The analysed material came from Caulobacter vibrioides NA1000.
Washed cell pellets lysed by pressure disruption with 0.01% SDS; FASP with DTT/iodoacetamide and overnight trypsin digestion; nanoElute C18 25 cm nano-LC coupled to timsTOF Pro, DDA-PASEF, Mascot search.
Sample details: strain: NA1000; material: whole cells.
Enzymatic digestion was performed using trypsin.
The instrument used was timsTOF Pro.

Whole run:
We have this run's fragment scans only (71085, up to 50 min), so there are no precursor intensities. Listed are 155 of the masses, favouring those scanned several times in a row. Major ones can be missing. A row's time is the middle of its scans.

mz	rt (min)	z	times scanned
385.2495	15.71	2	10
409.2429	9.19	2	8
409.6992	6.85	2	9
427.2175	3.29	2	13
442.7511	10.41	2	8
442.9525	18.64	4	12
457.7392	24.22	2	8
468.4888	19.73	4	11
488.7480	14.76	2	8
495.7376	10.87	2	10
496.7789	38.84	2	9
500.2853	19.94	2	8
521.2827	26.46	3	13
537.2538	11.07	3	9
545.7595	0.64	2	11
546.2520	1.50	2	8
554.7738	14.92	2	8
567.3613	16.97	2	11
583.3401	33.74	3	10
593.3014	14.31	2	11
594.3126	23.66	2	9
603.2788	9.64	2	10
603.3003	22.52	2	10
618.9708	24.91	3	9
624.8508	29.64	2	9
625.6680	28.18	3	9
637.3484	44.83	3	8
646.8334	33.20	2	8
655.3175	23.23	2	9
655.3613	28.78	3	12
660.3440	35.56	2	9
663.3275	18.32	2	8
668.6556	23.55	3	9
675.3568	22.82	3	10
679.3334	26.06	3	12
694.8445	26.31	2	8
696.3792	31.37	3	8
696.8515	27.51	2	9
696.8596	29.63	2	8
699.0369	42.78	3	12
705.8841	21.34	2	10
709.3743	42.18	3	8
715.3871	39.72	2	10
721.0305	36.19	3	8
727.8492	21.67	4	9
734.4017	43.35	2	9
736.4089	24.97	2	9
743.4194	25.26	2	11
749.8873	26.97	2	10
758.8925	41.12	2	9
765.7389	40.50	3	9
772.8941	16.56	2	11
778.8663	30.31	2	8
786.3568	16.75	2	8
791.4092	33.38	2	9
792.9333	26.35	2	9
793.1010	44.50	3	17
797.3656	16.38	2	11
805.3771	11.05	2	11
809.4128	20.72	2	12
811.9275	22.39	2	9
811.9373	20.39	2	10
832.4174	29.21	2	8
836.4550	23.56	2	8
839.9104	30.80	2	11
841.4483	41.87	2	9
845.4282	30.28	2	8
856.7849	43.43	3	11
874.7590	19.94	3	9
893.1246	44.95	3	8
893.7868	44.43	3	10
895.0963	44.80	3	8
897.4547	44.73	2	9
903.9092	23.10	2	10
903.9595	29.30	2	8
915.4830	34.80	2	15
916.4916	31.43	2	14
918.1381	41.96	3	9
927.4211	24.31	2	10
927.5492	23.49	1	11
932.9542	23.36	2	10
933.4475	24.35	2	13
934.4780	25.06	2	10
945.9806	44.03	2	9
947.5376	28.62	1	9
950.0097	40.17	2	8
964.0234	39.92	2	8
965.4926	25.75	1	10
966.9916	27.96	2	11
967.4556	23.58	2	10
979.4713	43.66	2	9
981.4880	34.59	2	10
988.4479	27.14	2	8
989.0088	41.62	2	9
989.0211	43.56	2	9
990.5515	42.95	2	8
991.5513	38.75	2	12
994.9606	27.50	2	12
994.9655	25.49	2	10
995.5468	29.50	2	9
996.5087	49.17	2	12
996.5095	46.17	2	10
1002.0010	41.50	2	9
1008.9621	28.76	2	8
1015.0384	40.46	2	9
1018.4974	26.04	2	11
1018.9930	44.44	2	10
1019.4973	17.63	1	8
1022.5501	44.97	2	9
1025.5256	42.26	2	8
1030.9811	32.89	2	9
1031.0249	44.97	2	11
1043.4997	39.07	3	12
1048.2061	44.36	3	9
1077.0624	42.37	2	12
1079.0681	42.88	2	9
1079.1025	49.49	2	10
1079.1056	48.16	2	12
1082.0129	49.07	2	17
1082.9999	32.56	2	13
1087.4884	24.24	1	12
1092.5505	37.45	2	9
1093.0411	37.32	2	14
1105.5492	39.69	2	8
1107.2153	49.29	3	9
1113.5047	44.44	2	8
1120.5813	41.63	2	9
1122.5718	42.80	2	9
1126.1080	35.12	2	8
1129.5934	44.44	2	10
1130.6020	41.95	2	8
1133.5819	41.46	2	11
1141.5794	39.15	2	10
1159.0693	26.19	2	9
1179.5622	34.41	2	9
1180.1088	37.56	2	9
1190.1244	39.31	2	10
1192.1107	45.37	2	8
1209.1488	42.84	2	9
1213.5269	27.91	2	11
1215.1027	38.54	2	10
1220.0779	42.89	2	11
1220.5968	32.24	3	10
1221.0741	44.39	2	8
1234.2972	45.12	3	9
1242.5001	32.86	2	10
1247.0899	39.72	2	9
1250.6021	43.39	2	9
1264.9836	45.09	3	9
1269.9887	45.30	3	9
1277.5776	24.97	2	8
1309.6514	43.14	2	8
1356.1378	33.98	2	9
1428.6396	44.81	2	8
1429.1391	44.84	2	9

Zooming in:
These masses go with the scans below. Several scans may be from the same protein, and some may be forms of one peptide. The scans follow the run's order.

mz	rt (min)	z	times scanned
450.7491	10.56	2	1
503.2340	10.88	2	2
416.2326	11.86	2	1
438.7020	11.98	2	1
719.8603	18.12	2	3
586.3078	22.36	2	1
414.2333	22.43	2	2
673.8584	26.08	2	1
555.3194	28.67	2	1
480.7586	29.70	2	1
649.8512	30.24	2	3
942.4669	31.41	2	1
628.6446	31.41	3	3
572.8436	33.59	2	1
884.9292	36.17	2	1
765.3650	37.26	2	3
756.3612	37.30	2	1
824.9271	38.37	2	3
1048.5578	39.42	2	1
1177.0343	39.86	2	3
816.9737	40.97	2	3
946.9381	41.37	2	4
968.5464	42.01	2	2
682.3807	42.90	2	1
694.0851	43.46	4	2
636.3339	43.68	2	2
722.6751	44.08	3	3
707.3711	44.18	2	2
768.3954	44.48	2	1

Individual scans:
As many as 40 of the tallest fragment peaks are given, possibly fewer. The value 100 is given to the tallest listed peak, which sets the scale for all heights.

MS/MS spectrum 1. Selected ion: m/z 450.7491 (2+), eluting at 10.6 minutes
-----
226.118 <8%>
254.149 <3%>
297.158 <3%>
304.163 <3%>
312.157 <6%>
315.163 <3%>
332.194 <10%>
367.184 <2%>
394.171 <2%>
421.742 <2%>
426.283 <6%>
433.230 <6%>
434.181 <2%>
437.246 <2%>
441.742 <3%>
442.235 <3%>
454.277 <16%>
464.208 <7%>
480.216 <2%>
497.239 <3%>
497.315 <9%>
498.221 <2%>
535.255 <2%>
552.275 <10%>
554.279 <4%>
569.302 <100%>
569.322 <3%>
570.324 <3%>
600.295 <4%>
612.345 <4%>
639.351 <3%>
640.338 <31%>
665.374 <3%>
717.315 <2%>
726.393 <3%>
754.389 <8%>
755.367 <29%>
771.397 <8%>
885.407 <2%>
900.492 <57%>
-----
Matched peaks:
332.19 → y(3)
454.28 → b(4)
569.30 → b(5)
640.34 → b(6)
754.39 → b(7)
315.16 → y(3)-NH3
437.25 → b(4)-NH3
552.28 → b(5)-NH3
312.16 → b(6)-NH3²⁺
426.28 → a(4)
612.35 → a(6)
726.39 → a(7)
441.74 → prec-H2O²⁺
442.24 → prec-NH3²⁺
900.49 → prec
497.24 → internal-PVDAN
What it could be:
#1 RTPVDANK: 98%
Source protein: Phenylpropionate dioxygenase ferredoxin reductase subunit (CCNA_03640, A0A0H3CFH7)

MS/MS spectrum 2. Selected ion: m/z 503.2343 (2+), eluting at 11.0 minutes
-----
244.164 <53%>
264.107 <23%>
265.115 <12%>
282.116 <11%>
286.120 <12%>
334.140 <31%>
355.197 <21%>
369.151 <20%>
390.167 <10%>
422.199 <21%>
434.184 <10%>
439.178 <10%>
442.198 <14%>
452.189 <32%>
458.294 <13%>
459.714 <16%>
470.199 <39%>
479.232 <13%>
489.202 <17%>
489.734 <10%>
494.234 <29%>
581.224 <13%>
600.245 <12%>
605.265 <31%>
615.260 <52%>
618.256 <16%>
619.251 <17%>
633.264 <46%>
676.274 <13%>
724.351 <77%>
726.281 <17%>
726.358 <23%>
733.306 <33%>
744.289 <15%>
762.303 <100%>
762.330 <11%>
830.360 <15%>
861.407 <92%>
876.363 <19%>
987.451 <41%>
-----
Matched peaks:
244.16 → y(2)
724.35 → y(6)
861.41 → y(7)
459.71 → y(8)²⁺
282.12 → b(3)
369.15 → b(4)
470.20 → b(5)
633.26 → b(6)
762.30 → b(7)
355.20 → y(3)-H2O
422.20 → y(7)-H2O²⁺
264.11 → b(3)-H2O
452.19 → b(5)-H2O
744.29 → b(7)-H2O
605.27 → a(6)
494.23 → prec-H2O²⁺
390.17 → internal-YQ(deam)P
What it could be:
#1 SGHSTYQ(deam)PK: 99%
Source protein: Cytochrome b (CCNA_00506, A0A0H3C607)

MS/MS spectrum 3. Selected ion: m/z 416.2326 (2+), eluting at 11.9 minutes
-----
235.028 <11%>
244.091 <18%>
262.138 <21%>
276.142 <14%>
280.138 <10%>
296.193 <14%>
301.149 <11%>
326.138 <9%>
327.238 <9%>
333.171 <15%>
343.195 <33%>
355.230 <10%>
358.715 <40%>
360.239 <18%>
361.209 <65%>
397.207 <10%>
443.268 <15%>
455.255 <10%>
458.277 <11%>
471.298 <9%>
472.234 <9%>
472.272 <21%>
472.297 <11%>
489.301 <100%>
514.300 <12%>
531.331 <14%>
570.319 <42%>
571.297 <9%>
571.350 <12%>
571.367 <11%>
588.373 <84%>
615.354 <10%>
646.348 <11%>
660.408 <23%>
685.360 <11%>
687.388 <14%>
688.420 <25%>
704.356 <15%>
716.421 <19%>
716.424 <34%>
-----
Matched peaks:
262.14 → y(2)
361.21 → y(3)
489.30 → y(4)
588.37 → y(5)
716.42 → y(7)
358.72 → y(7)²⁺
244.09 → b(3)
570.32 → b(6)
685.36 → b(7)
343.20 → y(3)-H2O
471.30 → y(4)-H2O
472.27 → y(4)-NH3
571.35 → y(5)-NH3
327.24 → internal-VKV
What it could be:
#1 DGAVKVDK: 99%
Source protein: Membrane-bound aldehyde dehydrogenase, large subunit (CCNA_02352, A0A0H3CA84)

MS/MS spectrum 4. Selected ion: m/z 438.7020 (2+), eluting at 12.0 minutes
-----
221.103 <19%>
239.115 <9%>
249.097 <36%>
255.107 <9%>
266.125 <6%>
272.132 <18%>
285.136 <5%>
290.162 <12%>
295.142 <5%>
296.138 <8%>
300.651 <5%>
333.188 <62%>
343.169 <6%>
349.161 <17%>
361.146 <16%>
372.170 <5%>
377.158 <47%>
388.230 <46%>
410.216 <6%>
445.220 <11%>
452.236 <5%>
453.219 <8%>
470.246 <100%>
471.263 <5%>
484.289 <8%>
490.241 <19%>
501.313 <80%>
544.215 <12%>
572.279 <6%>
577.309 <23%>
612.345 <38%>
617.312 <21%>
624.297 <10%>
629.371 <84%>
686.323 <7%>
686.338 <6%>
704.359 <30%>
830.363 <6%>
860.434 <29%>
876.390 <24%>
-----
Matched peaks:
333.19 → y(3)
470.25 → y(4)
617.31 → y(5)
544.22 → b(5)
452.24 → y(4)-H2O
453.22 → y(4)-NH3
300.65 → y(5)-NH3²⁺
686.34 → y(6)-H2O
876.39 → prec
What it could be:
#1 GDSFHTGR: 99%
Source protein: Membrane-bound aldehyde dehydrogenase, large subunit (CCNA_02352, A0A0H3CA84)

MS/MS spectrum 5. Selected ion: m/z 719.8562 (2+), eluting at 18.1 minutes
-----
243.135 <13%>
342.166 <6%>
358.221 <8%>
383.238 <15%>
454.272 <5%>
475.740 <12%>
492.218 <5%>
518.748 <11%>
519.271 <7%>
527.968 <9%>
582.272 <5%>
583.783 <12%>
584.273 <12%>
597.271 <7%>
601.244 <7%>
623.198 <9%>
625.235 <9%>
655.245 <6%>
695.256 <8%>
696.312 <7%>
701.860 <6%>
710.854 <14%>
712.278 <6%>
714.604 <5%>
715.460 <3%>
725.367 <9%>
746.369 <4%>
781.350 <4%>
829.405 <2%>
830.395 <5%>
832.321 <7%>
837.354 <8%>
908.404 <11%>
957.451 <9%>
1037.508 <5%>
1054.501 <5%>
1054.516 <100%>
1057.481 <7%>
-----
Matched peaks:
383.24 → y(3)
454.27 → y(4)
829.41 → y(7)
957.45 → y(8)
1054.52 → y(9)
597.27 → b(11)²⁺
518.75 → y(9)-H2O²⁺
710.85 → prec-H2O²⁺
243.14 → internal-LE
What it could be:
#1 AALEPQNC(cam)TAHVK: 98%
Source protein: Membrane-bound aldehyde dehydrogenase, large subunit (CCNA_02352, A0A0H3CA84)

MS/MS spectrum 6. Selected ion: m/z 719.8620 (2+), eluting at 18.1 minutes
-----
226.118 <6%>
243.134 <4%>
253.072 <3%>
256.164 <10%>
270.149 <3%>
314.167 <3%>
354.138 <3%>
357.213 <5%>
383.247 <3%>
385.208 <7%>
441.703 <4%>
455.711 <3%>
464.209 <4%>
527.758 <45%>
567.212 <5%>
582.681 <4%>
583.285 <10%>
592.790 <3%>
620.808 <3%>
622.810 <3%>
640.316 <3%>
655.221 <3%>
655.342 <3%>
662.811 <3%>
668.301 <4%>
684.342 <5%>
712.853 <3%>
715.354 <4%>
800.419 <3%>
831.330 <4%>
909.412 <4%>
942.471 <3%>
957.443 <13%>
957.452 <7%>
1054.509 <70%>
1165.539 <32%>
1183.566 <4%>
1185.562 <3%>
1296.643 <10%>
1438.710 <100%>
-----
The same precursor as scan 5 and at about the same time. Recurring here: that scan's y(3), y(8) and y(9).
Matched peaks:
383.25 → y(3)
715.35 → y(6)
957.45 → y(8)
1054.51 → y(9)
527.76 → y(9)²⁺
1183.57 → y(10)
1296.64 → y(11)
684.34 → y(12)²⁺
256.16 → b(3)
385.21 → b(4)
1165.54 → y(10)-H2O
583.29 → y(10)-H2O²⁺
640.32 → y(11)-NH3²⁺
357.21 → a(4)
1438.71 → prec
226.12 → internal-PQ
243.13 → internal-LE
What it could be:
#1 AALEPQNC(cam)TAHVK: 99%
Source protein: Membrane-bound aldehyde dehydrogenase, large subunit (CCNA_02352, A0A0H3CA84)

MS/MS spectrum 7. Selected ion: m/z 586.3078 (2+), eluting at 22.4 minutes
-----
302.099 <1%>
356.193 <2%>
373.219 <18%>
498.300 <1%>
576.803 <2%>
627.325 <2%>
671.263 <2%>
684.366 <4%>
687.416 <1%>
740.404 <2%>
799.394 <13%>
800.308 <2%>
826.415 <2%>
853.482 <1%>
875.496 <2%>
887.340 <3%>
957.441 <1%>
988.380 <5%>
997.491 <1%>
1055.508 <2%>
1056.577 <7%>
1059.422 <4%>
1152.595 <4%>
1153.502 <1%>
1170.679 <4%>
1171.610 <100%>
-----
Matched peaks:
373.22 → y(3)
1056.58 → y(9)
302.10 → b(3)
684.37 → b(6)
799.39 → b(7)
997.49 → b(9)
356.19 → y(3)-NH3
627.33 → y(5)-NH3
740.40 → y(6)-NH3
853.48 → y(7)-NH3
1171.61 → prec
498.30 → internal-ILRD
What it could be:
#1 DGEILRDPTR: 99%
Source protein: Membrane-bound aldehyde dehydrogenase, large subunit (CCNA_02352, A0A0H3CA84)

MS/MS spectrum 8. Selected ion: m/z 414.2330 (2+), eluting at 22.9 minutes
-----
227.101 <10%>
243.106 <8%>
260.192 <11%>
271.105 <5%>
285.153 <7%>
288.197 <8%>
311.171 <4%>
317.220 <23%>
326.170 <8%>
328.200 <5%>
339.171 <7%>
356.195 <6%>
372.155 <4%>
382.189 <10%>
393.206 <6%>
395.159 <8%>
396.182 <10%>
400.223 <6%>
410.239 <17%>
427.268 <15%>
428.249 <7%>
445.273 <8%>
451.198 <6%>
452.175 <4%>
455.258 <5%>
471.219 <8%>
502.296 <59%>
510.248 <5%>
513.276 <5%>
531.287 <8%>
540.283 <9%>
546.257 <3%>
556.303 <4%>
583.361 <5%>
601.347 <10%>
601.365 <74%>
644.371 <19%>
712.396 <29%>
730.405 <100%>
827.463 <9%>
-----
Matched peaks:
260.19 → y(2)
317.22 → y(3)
445.27 → y(4)
502.30 → y(5)
601.37 → y(6)
730.41 → y(7)
227.10 → b(2)
326.17 → b(3)
427.27 → y(4)-H2O
428.25 → y(4)-NH3
712.40 → y(7)-H2O
827.46 → prec
243.11 → internal-GQG
285.15 → internal-VGQ
What it could be:
#1 PEVGQGIK: 99%
Source protein: Membrane-bound aldehyde dehydrogenase, large subunit (CCNA_02352, A0A0H3CA84)

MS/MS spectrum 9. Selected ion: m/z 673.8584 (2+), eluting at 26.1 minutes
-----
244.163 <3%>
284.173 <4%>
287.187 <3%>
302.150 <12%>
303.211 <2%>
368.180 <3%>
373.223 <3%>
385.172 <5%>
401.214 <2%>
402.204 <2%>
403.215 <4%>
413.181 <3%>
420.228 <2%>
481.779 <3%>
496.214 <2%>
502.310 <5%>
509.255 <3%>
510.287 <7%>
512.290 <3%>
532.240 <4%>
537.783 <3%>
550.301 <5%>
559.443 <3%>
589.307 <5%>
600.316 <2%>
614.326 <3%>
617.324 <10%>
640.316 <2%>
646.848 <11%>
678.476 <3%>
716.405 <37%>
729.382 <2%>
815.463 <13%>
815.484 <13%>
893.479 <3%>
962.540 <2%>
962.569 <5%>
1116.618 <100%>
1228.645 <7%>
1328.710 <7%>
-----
Matched peaks:
303.21 → y(2)
502.31 → y(5)
716.41 → y(7)
815.46 → y(8)
962.54 → y(9)
481.78 → y(9)²⁺
510.29 → y(10)²⁺
1116.62 → y(11)
385.17 → b(4)
532.24 → b(5)
600.32 → y(6)-NH3
550.30 → y(11)-NH3²⁺
1228.65 → y(12)-NH3
614.33 → y(12)-H2O²⁺
302.15 → internal-PGF
What it could be:
#1 TEPGFVVDAAGKR: 99%
Source protein: Membrane-bound aldehyde dehydrogenase, large subunit (CCNA_02352, A0A0H3CA84)

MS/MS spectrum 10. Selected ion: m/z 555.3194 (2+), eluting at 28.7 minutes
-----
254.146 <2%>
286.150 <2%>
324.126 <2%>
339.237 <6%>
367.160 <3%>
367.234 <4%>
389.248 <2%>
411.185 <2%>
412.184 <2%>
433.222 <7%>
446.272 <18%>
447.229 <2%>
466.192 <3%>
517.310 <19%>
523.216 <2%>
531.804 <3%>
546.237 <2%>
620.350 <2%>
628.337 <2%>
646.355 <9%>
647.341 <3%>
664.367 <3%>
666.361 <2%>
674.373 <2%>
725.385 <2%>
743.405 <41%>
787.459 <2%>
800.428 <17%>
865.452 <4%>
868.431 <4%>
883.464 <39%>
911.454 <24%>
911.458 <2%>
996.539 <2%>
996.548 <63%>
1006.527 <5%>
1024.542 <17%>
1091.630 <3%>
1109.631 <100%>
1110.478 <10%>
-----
Matched peaks: none made
What it could be: no confident match

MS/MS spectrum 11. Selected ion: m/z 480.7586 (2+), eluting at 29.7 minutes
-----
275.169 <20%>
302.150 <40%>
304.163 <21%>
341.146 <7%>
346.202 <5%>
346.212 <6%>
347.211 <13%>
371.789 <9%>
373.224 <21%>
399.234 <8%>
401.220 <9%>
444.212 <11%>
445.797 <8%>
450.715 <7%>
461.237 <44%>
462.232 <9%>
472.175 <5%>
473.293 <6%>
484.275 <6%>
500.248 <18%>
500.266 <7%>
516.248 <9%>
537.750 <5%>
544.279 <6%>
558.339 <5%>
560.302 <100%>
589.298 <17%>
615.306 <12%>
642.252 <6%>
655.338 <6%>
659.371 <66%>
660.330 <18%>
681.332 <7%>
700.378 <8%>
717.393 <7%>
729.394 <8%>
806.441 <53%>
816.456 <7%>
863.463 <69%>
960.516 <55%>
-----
Matched peaks:
275.17 → y(3)
346.21 → y(4)
461.24 → y(5)
560.30 → y(6)
659.37 → y(7)
806.44 → y(8)
863.46 → y(9)
302.15 → b(3)
401.22 → b(4)
615.31 → b(6)
444.21 → y(5)-NH3
373.22 → a(4)
960.52 → prec
304.16 → internal-GFV
What it could be:
#1 PGFVVDAAGK: 99%
Source protein: Membrane-bound aldehyde dehydrogenase, large subunit (CCNA_02352, A0A0H3CA84)

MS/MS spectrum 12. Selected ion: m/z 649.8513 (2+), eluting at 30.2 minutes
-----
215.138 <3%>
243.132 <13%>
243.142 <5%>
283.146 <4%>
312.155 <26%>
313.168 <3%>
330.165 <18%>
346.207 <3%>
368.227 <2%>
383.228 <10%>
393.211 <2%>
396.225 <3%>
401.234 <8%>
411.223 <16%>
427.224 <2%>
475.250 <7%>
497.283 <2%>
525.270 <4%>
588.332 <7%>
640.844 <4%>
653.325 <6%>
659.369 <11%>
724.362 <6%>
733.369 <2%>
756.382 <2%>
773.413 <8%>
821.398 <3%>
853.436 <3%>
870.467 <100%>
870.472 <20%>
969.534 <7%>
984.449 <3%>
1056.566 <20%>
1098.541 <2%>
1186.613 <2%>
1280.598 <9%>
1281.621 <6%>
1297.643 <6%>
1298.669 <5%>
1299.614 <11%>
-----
Matched peaks:
346.21 → y(3)
475.25 → y(4)
588.33 → y(5)
659.37 → y(6)
773.41 → y(7)
870.47 → y(8)
969.53 → y(9)
1056.57 → y(10)
243.13 → b(2)
330.17 → b(3)
756.38 → y(7)-NH3
853.44 → y(8)-NH3
427.22 → y(8)-NH3²⁺
312.16 → b(3)-H2O
411.22 → b(4)-H2O
215.14 → a(2)
640.84 → prec-H2O²⁺
396.23 → internal-PNAL
653.33 → internal-PNALEQ
What it could be:
#1 LESVPNALEQAK: 99%
Source protein: Phenylpropionate dioxygenase ferredoxin reductase subunit (CCNA_03640, A0A0H3CFH7)

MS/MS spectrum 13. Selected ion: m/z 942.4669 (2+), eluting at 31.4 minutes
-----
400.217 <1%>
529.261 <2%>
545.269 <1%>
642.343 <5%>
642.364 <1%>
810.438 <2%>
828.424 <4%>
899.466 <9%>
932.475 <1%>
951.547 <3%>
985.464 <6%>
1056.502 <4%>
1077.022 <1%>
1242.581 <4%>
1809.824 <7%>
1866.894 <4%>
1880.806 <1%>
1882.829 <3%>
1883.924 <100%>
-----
Matched peaks:
545.27 → y(5)
985.46 → y(9)
1056.50 → y(10)
1242.58 → y(11)
400.22 → b(4)
529.26 → b(5)
642.34 → b(6)
828.42 → b(7)
899.47 → b(8)
1883.92 → prec
What it could be:
#1 DGKVEIWAPTQNPESGR: 90%
Source protein: Membrane-bound aldehyde dehydrogenase, large subunit (CCNA_02352, A0A0H3CA84)

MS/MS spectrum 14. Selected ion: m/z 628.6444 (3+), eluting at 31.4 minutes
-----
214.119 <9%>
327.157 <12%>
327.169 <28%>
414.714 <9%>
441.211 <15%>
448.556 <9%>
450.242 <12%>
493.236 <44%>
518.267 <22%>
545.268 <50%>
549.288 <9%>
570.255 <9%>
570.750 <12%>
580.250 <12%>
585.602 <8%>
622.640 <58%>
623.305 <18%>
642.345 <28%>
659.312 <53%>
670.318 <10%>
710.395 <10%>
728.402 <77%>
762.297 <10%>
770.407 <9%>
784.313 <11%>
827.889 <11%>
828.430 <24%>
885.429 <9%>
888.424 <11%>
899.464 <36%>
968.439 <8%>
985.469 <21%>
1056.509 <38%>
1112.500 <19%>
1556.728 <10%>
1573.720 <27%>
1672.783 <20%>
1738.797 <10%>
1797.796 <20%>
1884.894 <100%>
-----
The same neutral mass as scan 13, at another charge and at about the same time. The peaks in common include that scan's b(6), b(7), b(8), y(5), y(9) and y(10).
Matched peaks:
545.27 → y(5)
659.31 → y(6)
888.42 → y(8)
985.47 → y(9)
493.24 → y(9)²⁺
1056.51 → y(10)
642.35 → b(6)
828.43 → b(7)
414.71 → b(7)²⁺
899.46 → b(8)
450.24 → b(8)²⁺
549.29 → b(10)²⁺
968.44 → y(9)-NH3
622.64 → prec-H2O³⁺
327.17 → internal-PTQ
441.21 → internal-PTQN
What it could be:
#1 DGKVEIWAPTQNPESGR: 90%
Source protein: Membrane-bound aldehyde dehydrogenase, large subunit (CCNA_02352, A0A0H3CA84)

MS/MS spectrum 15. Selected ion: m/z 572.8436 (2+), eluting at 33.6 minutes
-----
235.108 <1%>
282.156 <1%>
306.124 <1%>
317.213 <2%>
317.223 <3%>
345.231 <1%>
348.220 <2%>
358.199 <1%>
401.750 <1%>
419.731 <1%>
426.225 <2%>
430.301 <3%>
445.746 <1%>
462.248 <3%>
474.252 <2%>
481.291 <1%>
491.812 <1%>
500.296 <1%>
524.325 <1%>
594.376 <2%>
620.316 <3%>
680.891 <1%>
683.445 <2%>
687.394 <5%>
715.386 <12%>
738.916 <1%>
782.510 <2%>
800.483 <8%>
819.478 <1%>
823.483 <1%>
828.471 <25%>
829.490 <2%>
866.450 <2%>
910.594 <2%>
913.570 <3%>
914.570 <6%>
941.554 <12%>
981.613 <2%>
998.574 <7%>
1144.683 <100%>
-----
Matched peaks:
430.30 → y(4)
715.39 → b(6)
358.20 → b(6)²⁺
828.47 → b(7)
941.55 → b(8)
998.57 → b(9)
687.39 → a(6)
1144.68 → prec
What it could be:
#1 DPKAFRIIGK: 90%
Source protein: Membrane-bound aldehyde dehydrogenase, large subunit (CCNA_02352, A0A0H3CA84)

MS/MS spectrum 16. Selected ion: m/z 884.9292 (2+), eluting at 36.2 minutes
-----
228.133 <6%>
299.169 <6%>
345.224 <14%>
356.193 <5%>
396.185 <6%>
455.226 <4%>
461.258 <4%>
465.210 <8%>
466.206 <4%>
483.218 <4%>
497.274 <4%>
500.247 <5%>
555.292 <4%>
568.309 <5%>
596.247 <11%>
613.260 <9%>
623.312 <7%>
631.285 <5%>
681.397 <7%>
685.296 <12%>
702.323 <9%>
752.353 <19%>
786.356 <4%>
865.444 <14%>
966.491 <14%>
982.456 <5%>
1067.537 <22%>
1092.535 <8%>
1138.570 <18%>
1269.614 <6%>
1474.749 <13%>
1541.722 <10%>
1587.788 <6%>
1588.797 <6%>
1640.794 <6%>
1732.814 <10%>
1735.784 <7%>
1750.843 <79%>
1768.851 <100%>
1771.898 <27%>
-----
Matched peaks:
345.22 → y(3)
623.31 → y(5)
752.35 → y(6)
865.44 → y(7)
966.49 → y(8)
1067.54 → y(9)
1138.57 → y(10)
1269.61 → y(11)
1541.72 → y(15)
1640.79 → y(16)
228.13 → b(2)
299.17 → b(3)
356.19 → b(4)
500.25 → b(6)
631.29 → b(7)
702.32 → b(8)
396.19 → b(5)-NH3
483.22 → b(6)-NH3
685.30 → b(8)-NH3
1768.85 → prec
What it could be:
#1 QVAGGSMATTLEYDGLR: 99%
Source protein: Membrane-bound aldehyde dehydrogenase, large subunit (CCNA_02352, A0A0H3CA84)

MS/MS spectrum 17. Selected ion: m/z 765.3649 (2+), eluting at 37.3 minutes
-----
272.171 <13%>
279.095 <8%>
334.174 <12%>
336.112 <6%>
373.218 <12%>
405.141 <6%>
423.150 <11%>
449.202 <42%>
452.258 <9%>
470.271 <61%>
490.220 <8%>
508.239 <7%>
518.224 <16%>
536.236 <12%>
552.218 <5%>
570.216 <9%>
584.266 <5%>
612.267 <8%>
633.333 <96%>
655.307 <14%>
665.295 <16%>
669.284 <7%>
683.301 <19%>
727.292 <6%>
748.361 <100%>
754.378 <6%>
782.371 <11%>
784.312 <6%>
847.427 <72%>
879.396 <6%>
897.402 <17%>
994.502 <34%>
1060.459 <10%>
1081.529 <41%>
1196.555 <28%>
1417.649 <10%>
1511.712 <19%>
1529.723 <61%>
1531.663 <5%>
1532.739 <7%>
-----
Matched peaks:
272.17 → y(2)
373.22 → y(3)
470.27 → y(4)
633.33 → y(5)
748.36 → y(6)
847.43 → y(7)
994.50 → y(8)
1081.53 → y(9)
1196.56 → y(10)
334.17 → b(3)
449.20 → b(4)
536.24 → b(5)
683.30 → b(6)
782.37 → b(7)
897.40 → b(8)
1060.46 → b(9)
452.26 → y(4)-H2O
518.22 → b(5)-H2O
665.30 → b(6)-H2O
508.24 → a(5)
655.31 → a(6)
754.38 → a(7)
1529.72 → prec
279.10 → internal-YD
423.15 → internal-GYDS
What it could be:
#1 LGYDSFVDYPTPR: 99%
Source protein: Cytochrome b (CCNA_00506, A0A0H3C607)

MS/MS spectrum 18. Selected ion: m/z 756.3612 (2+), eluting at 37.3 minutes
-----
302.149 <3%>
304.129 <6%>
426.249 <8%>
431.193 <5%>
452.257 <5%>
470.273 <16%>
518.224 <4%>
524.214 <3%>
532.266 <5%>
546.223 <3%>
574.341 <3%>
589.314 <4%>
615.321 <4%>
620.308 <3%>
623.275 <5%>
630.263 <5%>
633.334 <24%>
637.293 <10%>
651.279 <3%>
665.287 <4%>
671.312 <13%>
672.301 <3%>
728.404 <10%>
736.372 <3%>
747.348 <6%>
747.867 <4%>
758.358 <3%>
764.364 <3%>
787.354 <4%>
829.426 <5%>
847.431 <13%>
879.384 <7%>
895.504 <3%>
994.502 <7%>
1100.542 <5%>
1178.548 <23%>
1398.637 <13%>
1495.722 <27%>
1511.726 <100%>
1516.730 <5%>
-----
Compared with scan 17, this peptide measures about 18.01 Da lighter. Shared peaks include that scan's y(4), y(5), y(7) and y(8). Moved by the same mass: scan 17's b(4) to 431.19, b(5) to 518.22, b(6) to 665.29, b(7) to 764.36, b(8) to 879.38.
Matched peaks:
470.27 → y(4)
633.33 → y(5)
847.43 → y(7)
994.50 → y(8)
1178.55 → y(10)
671.31 → y(11)²⁺
1398.64 → y(12)
431.19 → b(4)
518.22 → b(5)
665.29 → b(6)
764.36 → b(7)
879.38 → b(8)
452.26 → y(4)-H2O
615.32 → y(5)-H2O
829.43 → y(7)-H2O
532.27 → y(9)-H2O²⁺
736.37 → a(7)
747.35 → prec-H2O²⁺
1511.73 → prec
What it could be:
#1 LGYD(-h2o)SFVDYPTPR: 50%
#2 LGYDS(-h2o)FVDYPTPR: 40%
Source protein: Cytochrome b (CCNA_00506, A0A0H3C607)

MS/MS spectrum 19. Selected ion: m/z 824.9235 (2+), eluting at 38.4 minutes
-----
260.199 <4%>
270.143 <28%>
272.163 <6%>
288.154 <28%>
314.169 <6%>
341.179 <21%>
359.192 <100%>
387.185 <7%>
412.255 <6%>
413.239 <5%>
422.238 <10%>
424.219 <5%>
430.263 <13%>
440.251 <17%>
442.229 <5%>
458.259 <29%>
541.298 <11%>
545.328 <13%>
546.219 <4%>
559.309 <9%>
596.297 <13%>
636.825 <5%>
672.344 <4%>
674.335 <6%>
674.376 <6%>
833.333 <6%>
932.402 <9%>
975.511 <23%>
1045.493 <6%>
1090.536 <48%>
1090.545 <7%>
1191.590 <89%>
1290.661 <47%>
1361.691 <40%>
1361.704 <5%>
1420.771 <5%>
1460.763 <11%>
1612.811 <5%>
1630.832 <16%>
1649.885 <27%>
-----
Matched peaks:
260.20 → y(2)
545.33 → y(5)
674.38 → y(6)
975.51 → y(9)
1090.55 → y(10)
1191.59 → y(11)
596.30 → y(11)²⁺
1290.66 → y(12)
1361.69 → y(13)
1460.76 → y(14)
288.15 → b(3)
359.19 → b(4)
458.26 → b(5)
559.31 → b(6)
674.34 → b(7)
636.83 → y(12)-H2O²⁺
672.34 → y(13)-H2O²⁺
270.14 → b(3)-H2O
341.18 → b(4)-H2O
440.25 → b(5)-H2O
541.30 → b(6)-H2O
430.26 → a(5)
387.19 → internal-AVTD
What it could be:
#1 STVAVTDAT(-h2o)FEADVLK: 85%
Source protein: Thioredoxin (CCNA_03653, A0A0H3CDN9)

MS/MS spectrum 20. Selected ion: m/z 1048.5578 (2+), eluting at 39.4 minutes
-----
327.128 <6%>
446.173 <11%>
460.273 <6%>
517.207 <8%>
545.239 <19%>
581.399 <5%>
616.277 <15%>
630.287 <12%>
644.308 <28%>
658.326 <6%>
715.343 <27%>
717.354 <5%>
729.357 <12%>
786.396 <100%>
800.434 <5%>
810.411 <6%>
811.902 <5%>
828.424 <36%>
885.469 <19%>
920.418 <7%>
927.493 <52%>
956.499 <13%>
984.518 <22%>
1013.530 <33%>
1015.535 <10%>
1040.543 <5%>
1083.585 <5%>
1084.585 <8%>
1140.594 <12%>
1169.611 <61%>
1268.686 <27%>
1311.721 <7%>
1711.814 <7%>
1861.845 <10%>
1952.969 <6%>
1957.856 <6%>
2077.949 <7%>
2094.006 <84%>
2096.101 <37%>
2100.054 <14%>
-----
Matched peaks:
460.27 → y(4)
786.40 → y(7)
885.47 → y(8)
956.50 → y(9)
1013.53 → y(10)
1169.61 → y(12)
1268.69 → y(13)
545.24 → b(5)
644.31 → b(6)
715.34 → b(7)
828.42 → b(8)
927.49 → b(9)
984.52 → b(10)
1083.59 → b(11)
1140.59 → b(12)
810.41 → b(8)-H2O
800.43 → a(8)
2096.10 → prec
327.13 → internal-PND
446.17 → internal-VAC(cam)D
What it could be:
#1 VVAC(cam)DVALVGVGAVPNDELAK: 99%
Source protein: Phenylpropionate dioxygenase ferredoxin reductase subunit (CCNA_03640, A0A0H3CFH7)

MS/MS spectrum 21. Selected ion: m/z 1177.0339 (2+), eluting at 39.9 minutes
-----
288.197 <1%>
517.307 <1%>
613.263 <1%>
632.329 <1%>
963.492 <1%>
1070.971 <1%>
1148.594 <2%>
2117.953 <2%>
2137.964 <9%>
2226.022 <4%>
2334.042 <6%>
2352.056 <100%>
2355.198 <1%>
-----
Matched peaks:
288.20 → y(2)
517.31 → y(5)
632.33 → y(6)
963.49 → y(9)
2137.96 → y(20)
613.26 → b(7)
What it could be:
#1 GASPNADGEYELDASLMDGATLR: 90%
Source protein: Isoaspartyl peptidase (CCNA_00096, A0A0H3C578)

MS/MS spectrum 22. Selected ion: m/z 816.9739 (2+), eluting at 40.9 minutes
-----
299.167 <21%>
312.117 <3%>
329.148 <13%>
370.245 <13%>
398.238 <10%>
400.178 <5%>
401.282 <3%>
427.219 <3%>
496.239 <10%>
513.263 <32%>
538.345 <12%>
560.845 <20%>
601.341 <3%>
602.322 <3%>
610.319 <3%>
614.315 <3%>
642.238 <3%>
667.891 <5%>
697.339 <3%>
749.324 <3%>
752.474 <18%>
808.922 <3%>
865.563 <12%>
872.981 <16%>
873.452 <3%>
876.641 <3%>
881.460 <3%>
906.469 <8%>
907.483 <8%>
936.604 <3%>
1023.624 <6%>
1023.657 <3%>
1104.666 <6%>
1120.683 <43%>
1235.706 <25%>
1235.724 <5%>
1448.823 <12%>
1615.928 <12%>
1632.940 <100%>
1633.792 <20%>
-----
Matched peaks:
401.28 → y(3)
538.35 → y(4)
752.47 → y(6)
865.56 → y(7)
936.60 → y(8)
1023.62 → y(9)
1120.68 → y(10)
560.85 → y(10)²⁺
1235.71 → y(11)
667.89 → y(12)²⁺
1448.82 → y(13)
299.17 → b(3)
398.24 → b(4)
513.26 → b(5)
610.32 → b(6)
697.34 → b(7)
881.46 → b(9)
496.24 → b(5)-NH3
370.25 → a(4)
1632.94 → prec
What it could be:
#1 ALNVDPSAITIHLIR: 99%
Source protein: Membrane-bound aldehyde dehydrogenase, large subunit (CCNA_02352, A0A0H3CA84)

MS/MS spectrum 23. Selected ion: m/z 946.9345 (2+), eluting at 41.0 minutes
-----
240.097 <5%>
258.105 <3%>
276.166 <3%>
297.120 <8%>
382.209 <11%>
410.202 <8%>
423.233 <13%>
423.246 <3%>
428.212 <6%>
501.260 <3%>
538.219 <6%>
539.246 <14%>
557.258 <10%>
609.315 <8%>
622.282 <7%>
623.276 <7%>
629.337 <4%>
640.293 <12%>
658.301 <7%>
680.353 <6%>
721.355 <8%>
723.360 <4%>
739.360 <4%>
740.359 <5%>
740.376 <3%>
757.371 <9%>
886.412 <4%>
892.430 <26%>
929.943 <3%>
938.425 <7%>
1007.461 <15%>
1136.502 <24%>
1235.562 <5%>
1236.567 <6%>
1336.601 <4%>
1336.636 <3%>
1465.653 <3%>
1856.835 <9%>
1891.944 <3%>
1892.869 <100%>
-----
Matched peaks:
276.17 → y(2)
423.23 → y(3)
609.32 → y(4)
680.35 → y(5)
892.43 → y(7)
1007.46 → y(8)
1136.50 → y(9)
1235.56 → y(10)
1336.60 → y(11)
1465.65 → y(12)
258.11 → b(2)
428.21 → b(4)
557.26 → b(5)
658.30 → b(6)
757.37 → b(7)
886.41 → b(8)
240.10 → b(2)-H2O
297.12 → b(3)-H2O
410.20 → b(4)-H2O
539.25 → b(5)-H2O
640.29 → b(6)-H2O
739.36 → b(7)-H2O
938.43 → prec-NH3²⁺
1892.87 → prec
1236.57 → y(10) M+1
What it could be:
#1 EQGLETVEDPDAWFTR: 99%
Source protein: Isoaspartyl peptidase (CCNA_00096, A0A0H3C578)

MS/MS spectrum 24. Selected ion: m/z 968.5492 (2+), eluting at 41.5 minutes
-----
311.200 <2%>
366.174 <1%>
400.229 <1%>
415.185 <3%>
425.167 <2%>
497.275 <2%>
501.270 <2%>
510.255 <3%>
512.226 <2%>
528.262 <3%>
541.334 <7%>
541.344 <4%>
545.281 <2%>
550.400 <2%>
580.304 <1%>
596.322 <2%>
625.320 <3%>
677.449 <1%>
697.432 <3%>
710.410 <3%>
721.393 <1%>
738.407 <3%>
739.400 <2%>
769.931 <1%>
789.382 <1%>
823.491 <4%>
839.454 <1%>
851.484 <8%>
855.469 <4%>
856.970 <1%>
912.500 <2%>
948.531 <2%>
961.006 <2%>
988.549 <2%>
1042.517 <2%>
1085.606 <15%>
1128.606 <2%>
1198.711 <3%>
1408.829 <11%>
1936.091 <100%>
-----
Matched peaks:
541.33 → y(5)
697.43 → y(6)
988.55 → y(8)
1085.61 → y(9)
1198.71 → y(10)
1408.83 → y(12)
855.47 → y(15)²⁺
528.26 → b(5)
625.32 → b(6)
738.41 → b(7)
851.48 → b(8)
948.53 → b(9)
510.26 → b(5)-H2O
710.41 → a(7)
823.49 → a(8)
1936.09 → prec
545.28 → internal-PYQR
What it could be:
#1 LIGDEPLLPYQRPPLSK: 99%
Source protein: Phenylpropionate dioxygenase ferredoxin reductase subunit (CCNA_03640, A0A0H3CFH7)

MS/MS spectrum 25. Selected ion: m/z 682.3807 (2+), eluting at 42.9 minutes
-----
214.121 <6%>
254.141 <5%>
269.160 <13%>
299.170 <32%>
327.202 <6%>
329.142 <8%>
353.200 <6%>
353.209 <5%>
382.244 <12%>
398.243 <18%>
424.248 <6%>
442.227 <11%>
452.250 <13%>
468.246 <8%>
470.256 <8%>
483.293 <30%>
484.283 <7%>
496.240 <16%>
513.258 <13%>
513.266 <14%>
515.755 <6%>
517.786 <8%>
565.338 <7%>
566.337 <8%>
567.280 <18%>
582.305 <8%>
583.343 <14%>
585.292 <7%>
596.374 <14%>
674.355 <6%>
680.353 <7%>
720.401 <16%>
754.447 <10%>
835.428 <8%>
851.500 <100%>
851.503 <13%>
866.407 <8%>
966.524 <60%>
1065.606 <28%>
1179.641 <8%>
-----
Compared with scan 22, the neutral mass is about 269.19 Da lighter. Shared peaks include that scan's b(3), b(4) and b(5). Moved by the same mass: scan 22's y(4) to 269.16 (y(2) here), y(6) to 483.29 (y(4) here), y(7) to 596.37 (y(5) here), y(9) to 754.45 (y(7) here), y(10) to 851.50 (y(8) here).
Matched peaks:
269.16 → y(2)
382.24 → y(3)
483.29 → y(4)
596.37 → y(5)
754.45 → y(7)
851.50 → y(8)
966.52 → y(9)
1065.61 → y(10)
1179.64 → y(11)
299.17 → b(3)
398.24 → b(4)
513.27 → b(5)
496.24 → b(5)-NH3
327.20 → internal-LNV
442.23 → internal-LNVD
583.34 → internal-PSAITI
What it could be:
#1 ALNVDPSAITIHL: 99%
Source protein: Membrane-bound aldehyde dehydrogenase, large subunit (CCNA_02352, A0A0H3CA84)

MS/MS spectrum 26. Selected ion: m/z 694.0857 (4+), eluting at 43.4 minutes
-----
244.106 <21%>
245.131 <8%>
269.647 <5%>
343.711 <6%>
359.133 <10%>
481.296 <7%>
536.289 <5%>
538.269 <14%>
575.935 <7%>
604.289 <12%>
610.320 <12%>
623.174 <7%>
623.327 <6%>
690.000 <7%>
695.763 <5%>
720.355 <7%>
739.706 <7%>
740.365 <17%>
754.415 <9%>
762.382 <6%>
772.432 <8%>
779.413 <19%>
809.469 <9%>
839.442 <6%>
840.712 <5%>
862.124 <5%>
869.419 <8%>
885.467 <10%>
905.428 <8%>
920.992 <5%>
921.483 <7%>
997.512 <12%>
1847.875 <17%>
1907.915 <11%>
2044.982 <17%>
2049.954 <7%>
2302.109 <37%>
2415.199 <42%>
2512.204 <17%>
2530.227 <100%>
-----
Matched peaks:
538.27 → y(4)
740.37 → y(6)
869.42 → y(7)
997.51 → y(8)
1907.92 → y(16)
2044.98 → y(17)
2302.11 → y(20)
2415.20 → y(21)
2530.23 → y(22)
244.11 → b(2)
359.13 → b(3)
2512.20 → y(22)-H2O
What it could be:
#1 GWDISGLHVEVFSSFDKETTPHER: 90%
Source protein: OsmC-related redox protein (CCNA_03093, A0A0H3CDX4)

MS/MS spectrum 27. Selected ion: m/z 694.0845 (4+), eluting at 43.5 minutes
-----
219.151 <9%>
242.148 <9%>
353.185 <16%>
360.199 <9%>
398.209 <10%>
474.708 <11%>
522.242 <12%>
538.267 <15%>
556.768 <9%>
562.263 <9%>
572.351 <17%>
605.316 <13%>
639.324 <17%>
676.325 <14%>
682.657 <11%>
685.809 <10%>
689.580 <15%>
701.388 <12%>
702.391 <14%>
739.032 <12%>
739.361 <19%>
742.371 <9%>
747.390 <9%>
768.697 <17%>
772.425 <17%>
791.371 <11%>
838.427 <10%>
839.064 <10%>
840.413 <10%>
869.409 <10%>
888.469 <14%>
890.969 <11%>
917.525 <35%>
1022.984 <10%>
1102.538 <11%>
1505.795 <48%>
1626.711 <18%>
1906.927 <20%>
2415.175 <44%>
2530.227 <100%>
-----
The same precursor as scan 26 and at about the same time. Shared peaks include that scan's y(4), y(7), y(21) and y(22).
Matched peaks:
538.27 → y(4)
639.32 → y(5)
869.41 → y(7)
556.77 → y(9)²⁺
840.41 → y(14)²⁺
1022.98 → y(17)²⁺
739.03 → y(19)³⁺
2415.18 → y(21)
2530.23 → y(22)
689.58 → prec-H2O⁴⁺
739.36 → y(19)³⁺ M+1
What it could be:
#1 GWDISGLHVEVFSSFDKETTPHER: 90%
Source protein: OsmC-related redox protein (CCNA_03093, A0A0H3CDX4)

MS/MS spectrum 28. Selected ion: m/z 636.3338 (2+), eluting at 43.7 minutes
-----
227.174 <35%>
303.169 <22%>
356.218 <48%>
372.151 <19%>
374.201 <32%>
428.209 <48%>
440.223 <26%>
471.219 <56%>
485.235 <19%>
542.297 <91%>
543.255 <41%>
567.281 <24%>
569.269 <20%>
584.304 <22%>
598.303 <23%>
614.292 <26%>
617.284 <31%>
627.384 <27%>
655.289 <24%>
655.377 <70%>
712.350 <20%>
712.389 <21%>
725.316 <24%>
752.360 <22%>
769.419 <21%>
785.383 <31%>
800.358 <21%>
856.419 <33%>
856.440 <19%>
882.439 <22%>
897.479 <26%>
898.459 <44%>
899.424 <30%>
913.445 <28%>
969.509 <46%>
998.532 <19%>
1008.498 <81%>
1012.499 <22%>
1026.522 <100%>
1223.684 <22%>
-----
Matched peaks:
303.17 → y(3)
374.20 → y(4)
617.28 → y(6)
227.17 → b(2)
356.22 → b(3)
542.30 → b(4)
655.38 → b(5)
769.42 → b(6)
898.46 → b(7)
969.51 → b(8)
1026.52 → b(9)
485.24 → y(5)-H2O
712.35 → y(7)-H2O
899.42 → y(8)-NH3
1008.50 → b(9)-H2O
627.38 → a(5)
372.15 → internal-NEAG
428.21 → internal-LNEA
543.26 → internal-EWLN
What it could be:
#1 ILEWLNEAGVQ: 99%
Source protein: Thioredoxin (CCNA_03653, A0A0H3CDN9)

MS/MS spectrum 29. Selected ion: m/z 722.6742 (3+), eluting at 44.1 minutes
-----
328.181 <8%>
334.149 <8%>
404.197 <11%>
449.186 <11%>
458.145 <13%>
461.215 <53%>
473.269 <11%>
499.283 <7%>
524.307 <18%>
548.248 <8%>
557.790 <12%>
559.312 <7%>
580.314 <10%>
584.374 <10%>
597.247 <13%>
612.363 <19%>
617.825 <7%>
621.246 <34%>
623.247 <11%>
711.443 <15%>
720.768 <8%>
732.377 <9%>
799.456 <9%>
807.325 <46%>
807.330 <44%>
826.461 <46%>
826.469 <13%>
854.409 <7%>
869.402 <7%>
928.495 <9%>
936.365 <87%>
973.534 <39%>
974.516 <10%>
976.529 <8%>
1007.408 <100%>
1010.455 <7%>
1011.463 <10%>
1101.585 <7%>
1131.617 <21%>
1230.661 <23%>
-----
Matched peaks:
404.20 → y(3)
461.22 → y(4)
621.25 → y(5)
807.33 → y(6)
936.37 → y(7)
1007.41 → y(8)
597.25 → y(9)²⁺
499.28 → b(5)
612.36 → b(6)
711.44 → b(7)
826.47 → b(8)
973.53 → b(9)
580.31 → b(10)²⁺
1230.66 → b(11)
1010.46 → b(17)²⁺
584.37 → a(6)
524.31 → internal-PVLVD
548.25 → internal-VDFW
What it could be:
#1 SSKPVLVDFWAEWC(cam)GPC(cam)K: 99%
Source protein: Thioredoxin (CCNA_03653, A0A0H3CDN9)

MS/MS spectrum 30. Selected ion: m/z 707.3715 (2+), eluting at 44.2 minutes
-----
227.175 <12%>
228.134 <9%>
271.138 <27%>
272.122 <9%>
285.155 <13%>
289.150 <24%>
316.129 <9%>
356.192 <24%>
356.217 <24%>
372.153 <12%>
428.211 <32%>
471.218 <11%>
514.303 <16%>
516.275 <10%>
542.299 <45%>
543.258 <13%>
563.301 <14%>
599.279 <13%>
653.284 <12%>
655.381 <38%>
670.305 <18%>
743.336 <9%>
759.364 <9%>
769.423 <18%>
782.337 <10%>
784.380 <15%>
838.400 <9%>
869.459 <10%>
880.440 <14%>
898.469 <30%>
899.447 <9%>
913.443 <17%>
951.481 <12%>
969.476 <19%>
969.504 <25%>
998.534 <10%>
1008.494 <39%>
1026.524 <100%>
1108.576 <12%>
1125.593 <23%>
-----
Against scan 28, this peptide measures about 142.08 Da heavier. Shared peaks include that scan's b(2), b(3), b(4), b(5), b(6), b(7), b(8) and b(9). Shifted by that mass: that scan's y(4) to 516.28 (y(6) here), y(6) to 759.36 (y(8) here).
Matched peaks:
289.15 → y(3)
516.28 → y(6)
759.36 → y(8)
227.18 → b(2)
356.22 → b(3)
542.30 → b(4)
655.38 → b(5)
769.42 → b(6)
898.47 → b(7)
969.50 → b(8)
1026.52 → b(9)
1125.59 → b(10)
271.14 → y(3)-H2O
272.12 → y(3)-NH3
428.21 → y(5)-NH3
951.48 → b(8)-H2O
1108.58 → b(10)-NH3
514.30 → a(4)
998.53 → a(9)
228.13 → internal-LN
285.16 → internal-GVQ
316.13 → internal-EW
356.19 → internal-AGVQ
372.15 → internal-NEAG
543.26 → internal-EWLN
What it could be:
#1 ILEWLNEAGVQAA: 99%
Source protein: Thioredoxin (CCNA_03653, A0A0H3CDN9)

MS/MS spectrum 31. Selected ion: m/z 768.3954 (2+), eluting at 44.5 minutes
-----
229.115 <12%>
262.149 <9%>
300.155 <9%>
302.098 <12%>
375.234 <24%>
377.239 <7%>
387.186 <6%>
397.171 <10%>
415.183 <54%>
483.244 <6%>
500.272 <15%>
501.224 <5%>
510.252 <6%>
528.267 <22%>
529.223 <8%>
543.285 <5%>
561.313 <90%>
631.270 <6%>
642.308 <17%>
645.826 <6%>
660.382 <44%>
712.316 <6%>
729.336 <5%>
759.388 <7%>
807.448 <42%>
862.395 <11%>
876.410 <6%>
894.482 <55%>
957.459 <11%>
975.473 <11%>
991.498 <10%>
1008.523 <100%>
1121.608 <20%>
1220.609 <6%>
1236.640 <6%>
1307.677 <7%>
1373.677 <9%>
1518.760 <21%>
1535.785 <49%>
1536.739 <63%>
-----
Matched peaks:
262.15 → y(2)
375.23 → y(3)
561.31 → y(4)
660.38 → y(5)
807.45 → y(6)
894.48 → y(7)
1008.52 → y(8)
1121.61 → y(9)
1236.64 → y(10)
1307.68 → y(11)
229.12 → b(2)
300.16 → b(3)
415.18 → b(4)
528.27 → b(5)
642.31 → b(6)
729.34 → b(7)
876.41 → b(8)
975.47 → b(9)
991.50 → y(8)-NH3
645.83 → y(11)-NH3²⁺
397.17 → b(4)-H2O
510.25 → b(5)-H2O
712.32 → b(7)-NH3
957.46 → b(9)-H2O
387.19 → a(4)
500.27 → a(5)
759.39 → prec-H2O²⁺
1535.79 → prec
302.10 → internal-DAD
What it could be:
#1 IDADLNSFVWLSR: 99%
Source protein: Cytochrome b (CCNA_00506, A0A0H3C607)

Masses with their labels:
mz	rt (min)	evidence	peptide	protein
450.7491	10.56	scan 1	RTPVDANK	Phenylpropionate dioxygenase ferredoxin reductase subunit (A0A0H3CFH7)
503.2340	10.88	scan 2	SGHSTYQ(deam)PK	Cytochrome b (A0A0H3C607)
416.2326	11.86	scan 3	DGAVKVDK	Membrane-bound aldehyde dehydrogenase, large subunit (A0A0H3CA84)
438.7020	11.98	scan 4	GDSFHTGR	Membrane-bound aldehyde dehydrogenase, large subunit (A0A0H3CA84)
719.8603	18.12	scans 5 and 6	AALEPQNC(cam)TAHVK	Membrane-bound aldehyde dehydrogenase, large subunit (A0A0H3CA84)
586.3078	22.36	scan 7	DGEILRDPTR	Membrane-bound aldehyde dehydrogenase, large subunit (A0A0H3CA84)
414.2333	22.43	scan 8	PEVGQGIK	Membrane-bound aldehyde dehydrogenase, large subunit (A0A0H3CA84)
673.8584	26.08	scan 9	TEPGFVVDAAGKR	Membrane-bound aldehyde dehydrogenase, large subunit (A0A0H3CA84)
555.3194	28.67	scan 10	unassigned	-
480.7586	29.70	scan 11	PGFVVDAAGK	Membrane-bound aldehyde dehydrogenase, large subunit (A0A0H3CA84)
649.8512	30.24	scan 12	LESVPNALEQAK	Phenylpropionate dioxygenase ferredoxin reductase subunit (A0A0H3CFH7)
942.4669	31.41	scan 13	DGKVEIWAPTQNPESGR	Membrane-bound aldehyde dehydrogenase, large subunit (A0A0H3CA84)
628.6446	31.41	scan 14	DGKVEIWAPTQNPESGR	Membrane-bound aldehyde dehydrogenase, large subunit (A0A0H3CA84)
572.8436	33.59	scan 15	DPKAFRIIGK	Membrane-bound aldehyde dehydrogenase, large subunit (A0A0H3CA84)
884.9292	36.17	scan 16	QVAGGSMATTLEYDGLR	Membrane-bound aldehyde dehydrogenase, large subunit (A0A0H3CA84)
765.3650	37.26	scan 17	LGYDSFVDYPTPR	Cytochrome b (A0A0H3C607)
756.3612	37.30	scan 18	LGYD(-h2o)SFVDYPTPR (site uncertain)	Cytochrome b (A0A0H3C607)
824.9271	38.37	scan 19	STVAVTDAT(-h2o)FEADVLK	Thioredoxin (A0A0H3CDN9)
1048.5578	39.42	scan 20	VVAC(cam)DVALVGVGAVPNDELAK	Phenylpropionate dioxygenase ferredoxin reductase subunit (A0A0H3CFH7)
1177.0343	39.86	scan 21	GASPNADGEYELDASLMDGATLR	Isoaspartyl peptidase (A0A0H3C578)
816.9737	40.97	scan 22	ALNVDPSAITIHLIR	Membrane-bound aldehyde dehydrogenase, large subunit (A0A0H3CA84)
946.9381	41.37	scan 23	EQGLETVEDPDAWFTR	Isoaspartyl peptidase (A0A0H3C578)
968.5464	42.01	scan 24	LIGDEPLLPYQRPPLSK	Phenylpropionate dioxygenase ferredoxin reductase subunit (A0A0H3CFH7)
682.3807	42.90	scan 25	ALNVDPSAITIHL	Membrane-bound aldehyde dehydrogenase, large subunit (A0A0H3CA84)
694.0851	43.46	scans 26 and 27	GWDISGLHVEVFSSFDKETTPHER	OsmC-related redox protein (A0A0H3CDX4)
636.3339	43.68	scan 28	ILEWLNEAGVQ	Thioredoxin (A0A0H3CDN9)
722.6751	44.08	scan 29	SSKPVLVDFWAEWC(cam)GPC(cam)K	Thioredoxin (A0A0H3CDN9)
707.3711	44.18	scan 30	ILEWLNEAGVQAA	Thioredoxin (A0A0H3CDN9)
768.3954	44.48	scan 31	IDADLNSFVWLSR	Cytochrome b (A0A0H3C607)

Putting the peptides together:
- Scans 1, 12, 20 and 24: 4 peptides of Phenylpropionate dioxygenase ferredoxin reductase subunit (CCNA_03640, A0A0H3CFH7). These scans cover residues 38-54, 235-255, 298-309 and 392-399 of its 412 residues.
- Scans 2, 17, 18 and 31: 3 peptides of Cytochrome b (CCNA_00506, A0A0H3C607). These scans cover residues 2-10, 26-38 and 374-386 of its 426 residues.
- Scans 3, 4, 5, 6, 7, 8, 9, 11, 13, 14, 15, 16, 22 and 25: 12 peptides of Membrane-bound aldehyde dehydrogenase, large subunit (CCNA_02352, A0A0H3CA84). These scans cover residues 2-11, 62-69, 102-118, 145-157, 183-192, 345-374, 380-394, 553-560 and 606-613 of its 724 residues.
- Scans 19, 28, 29 and 30: 4 peptides of Thioredoxin (CCNA_03653, A0A0H3CDN9). These scans cover residues 2-35 and 98-110 of its 110 residues.
- Scans 21 and 23: 2 peptides of Isoaspartyl peptidase (CCNA_00096, A0A0H3C578). These scans cover residues 68-90 and 130-145 of its 292 residues.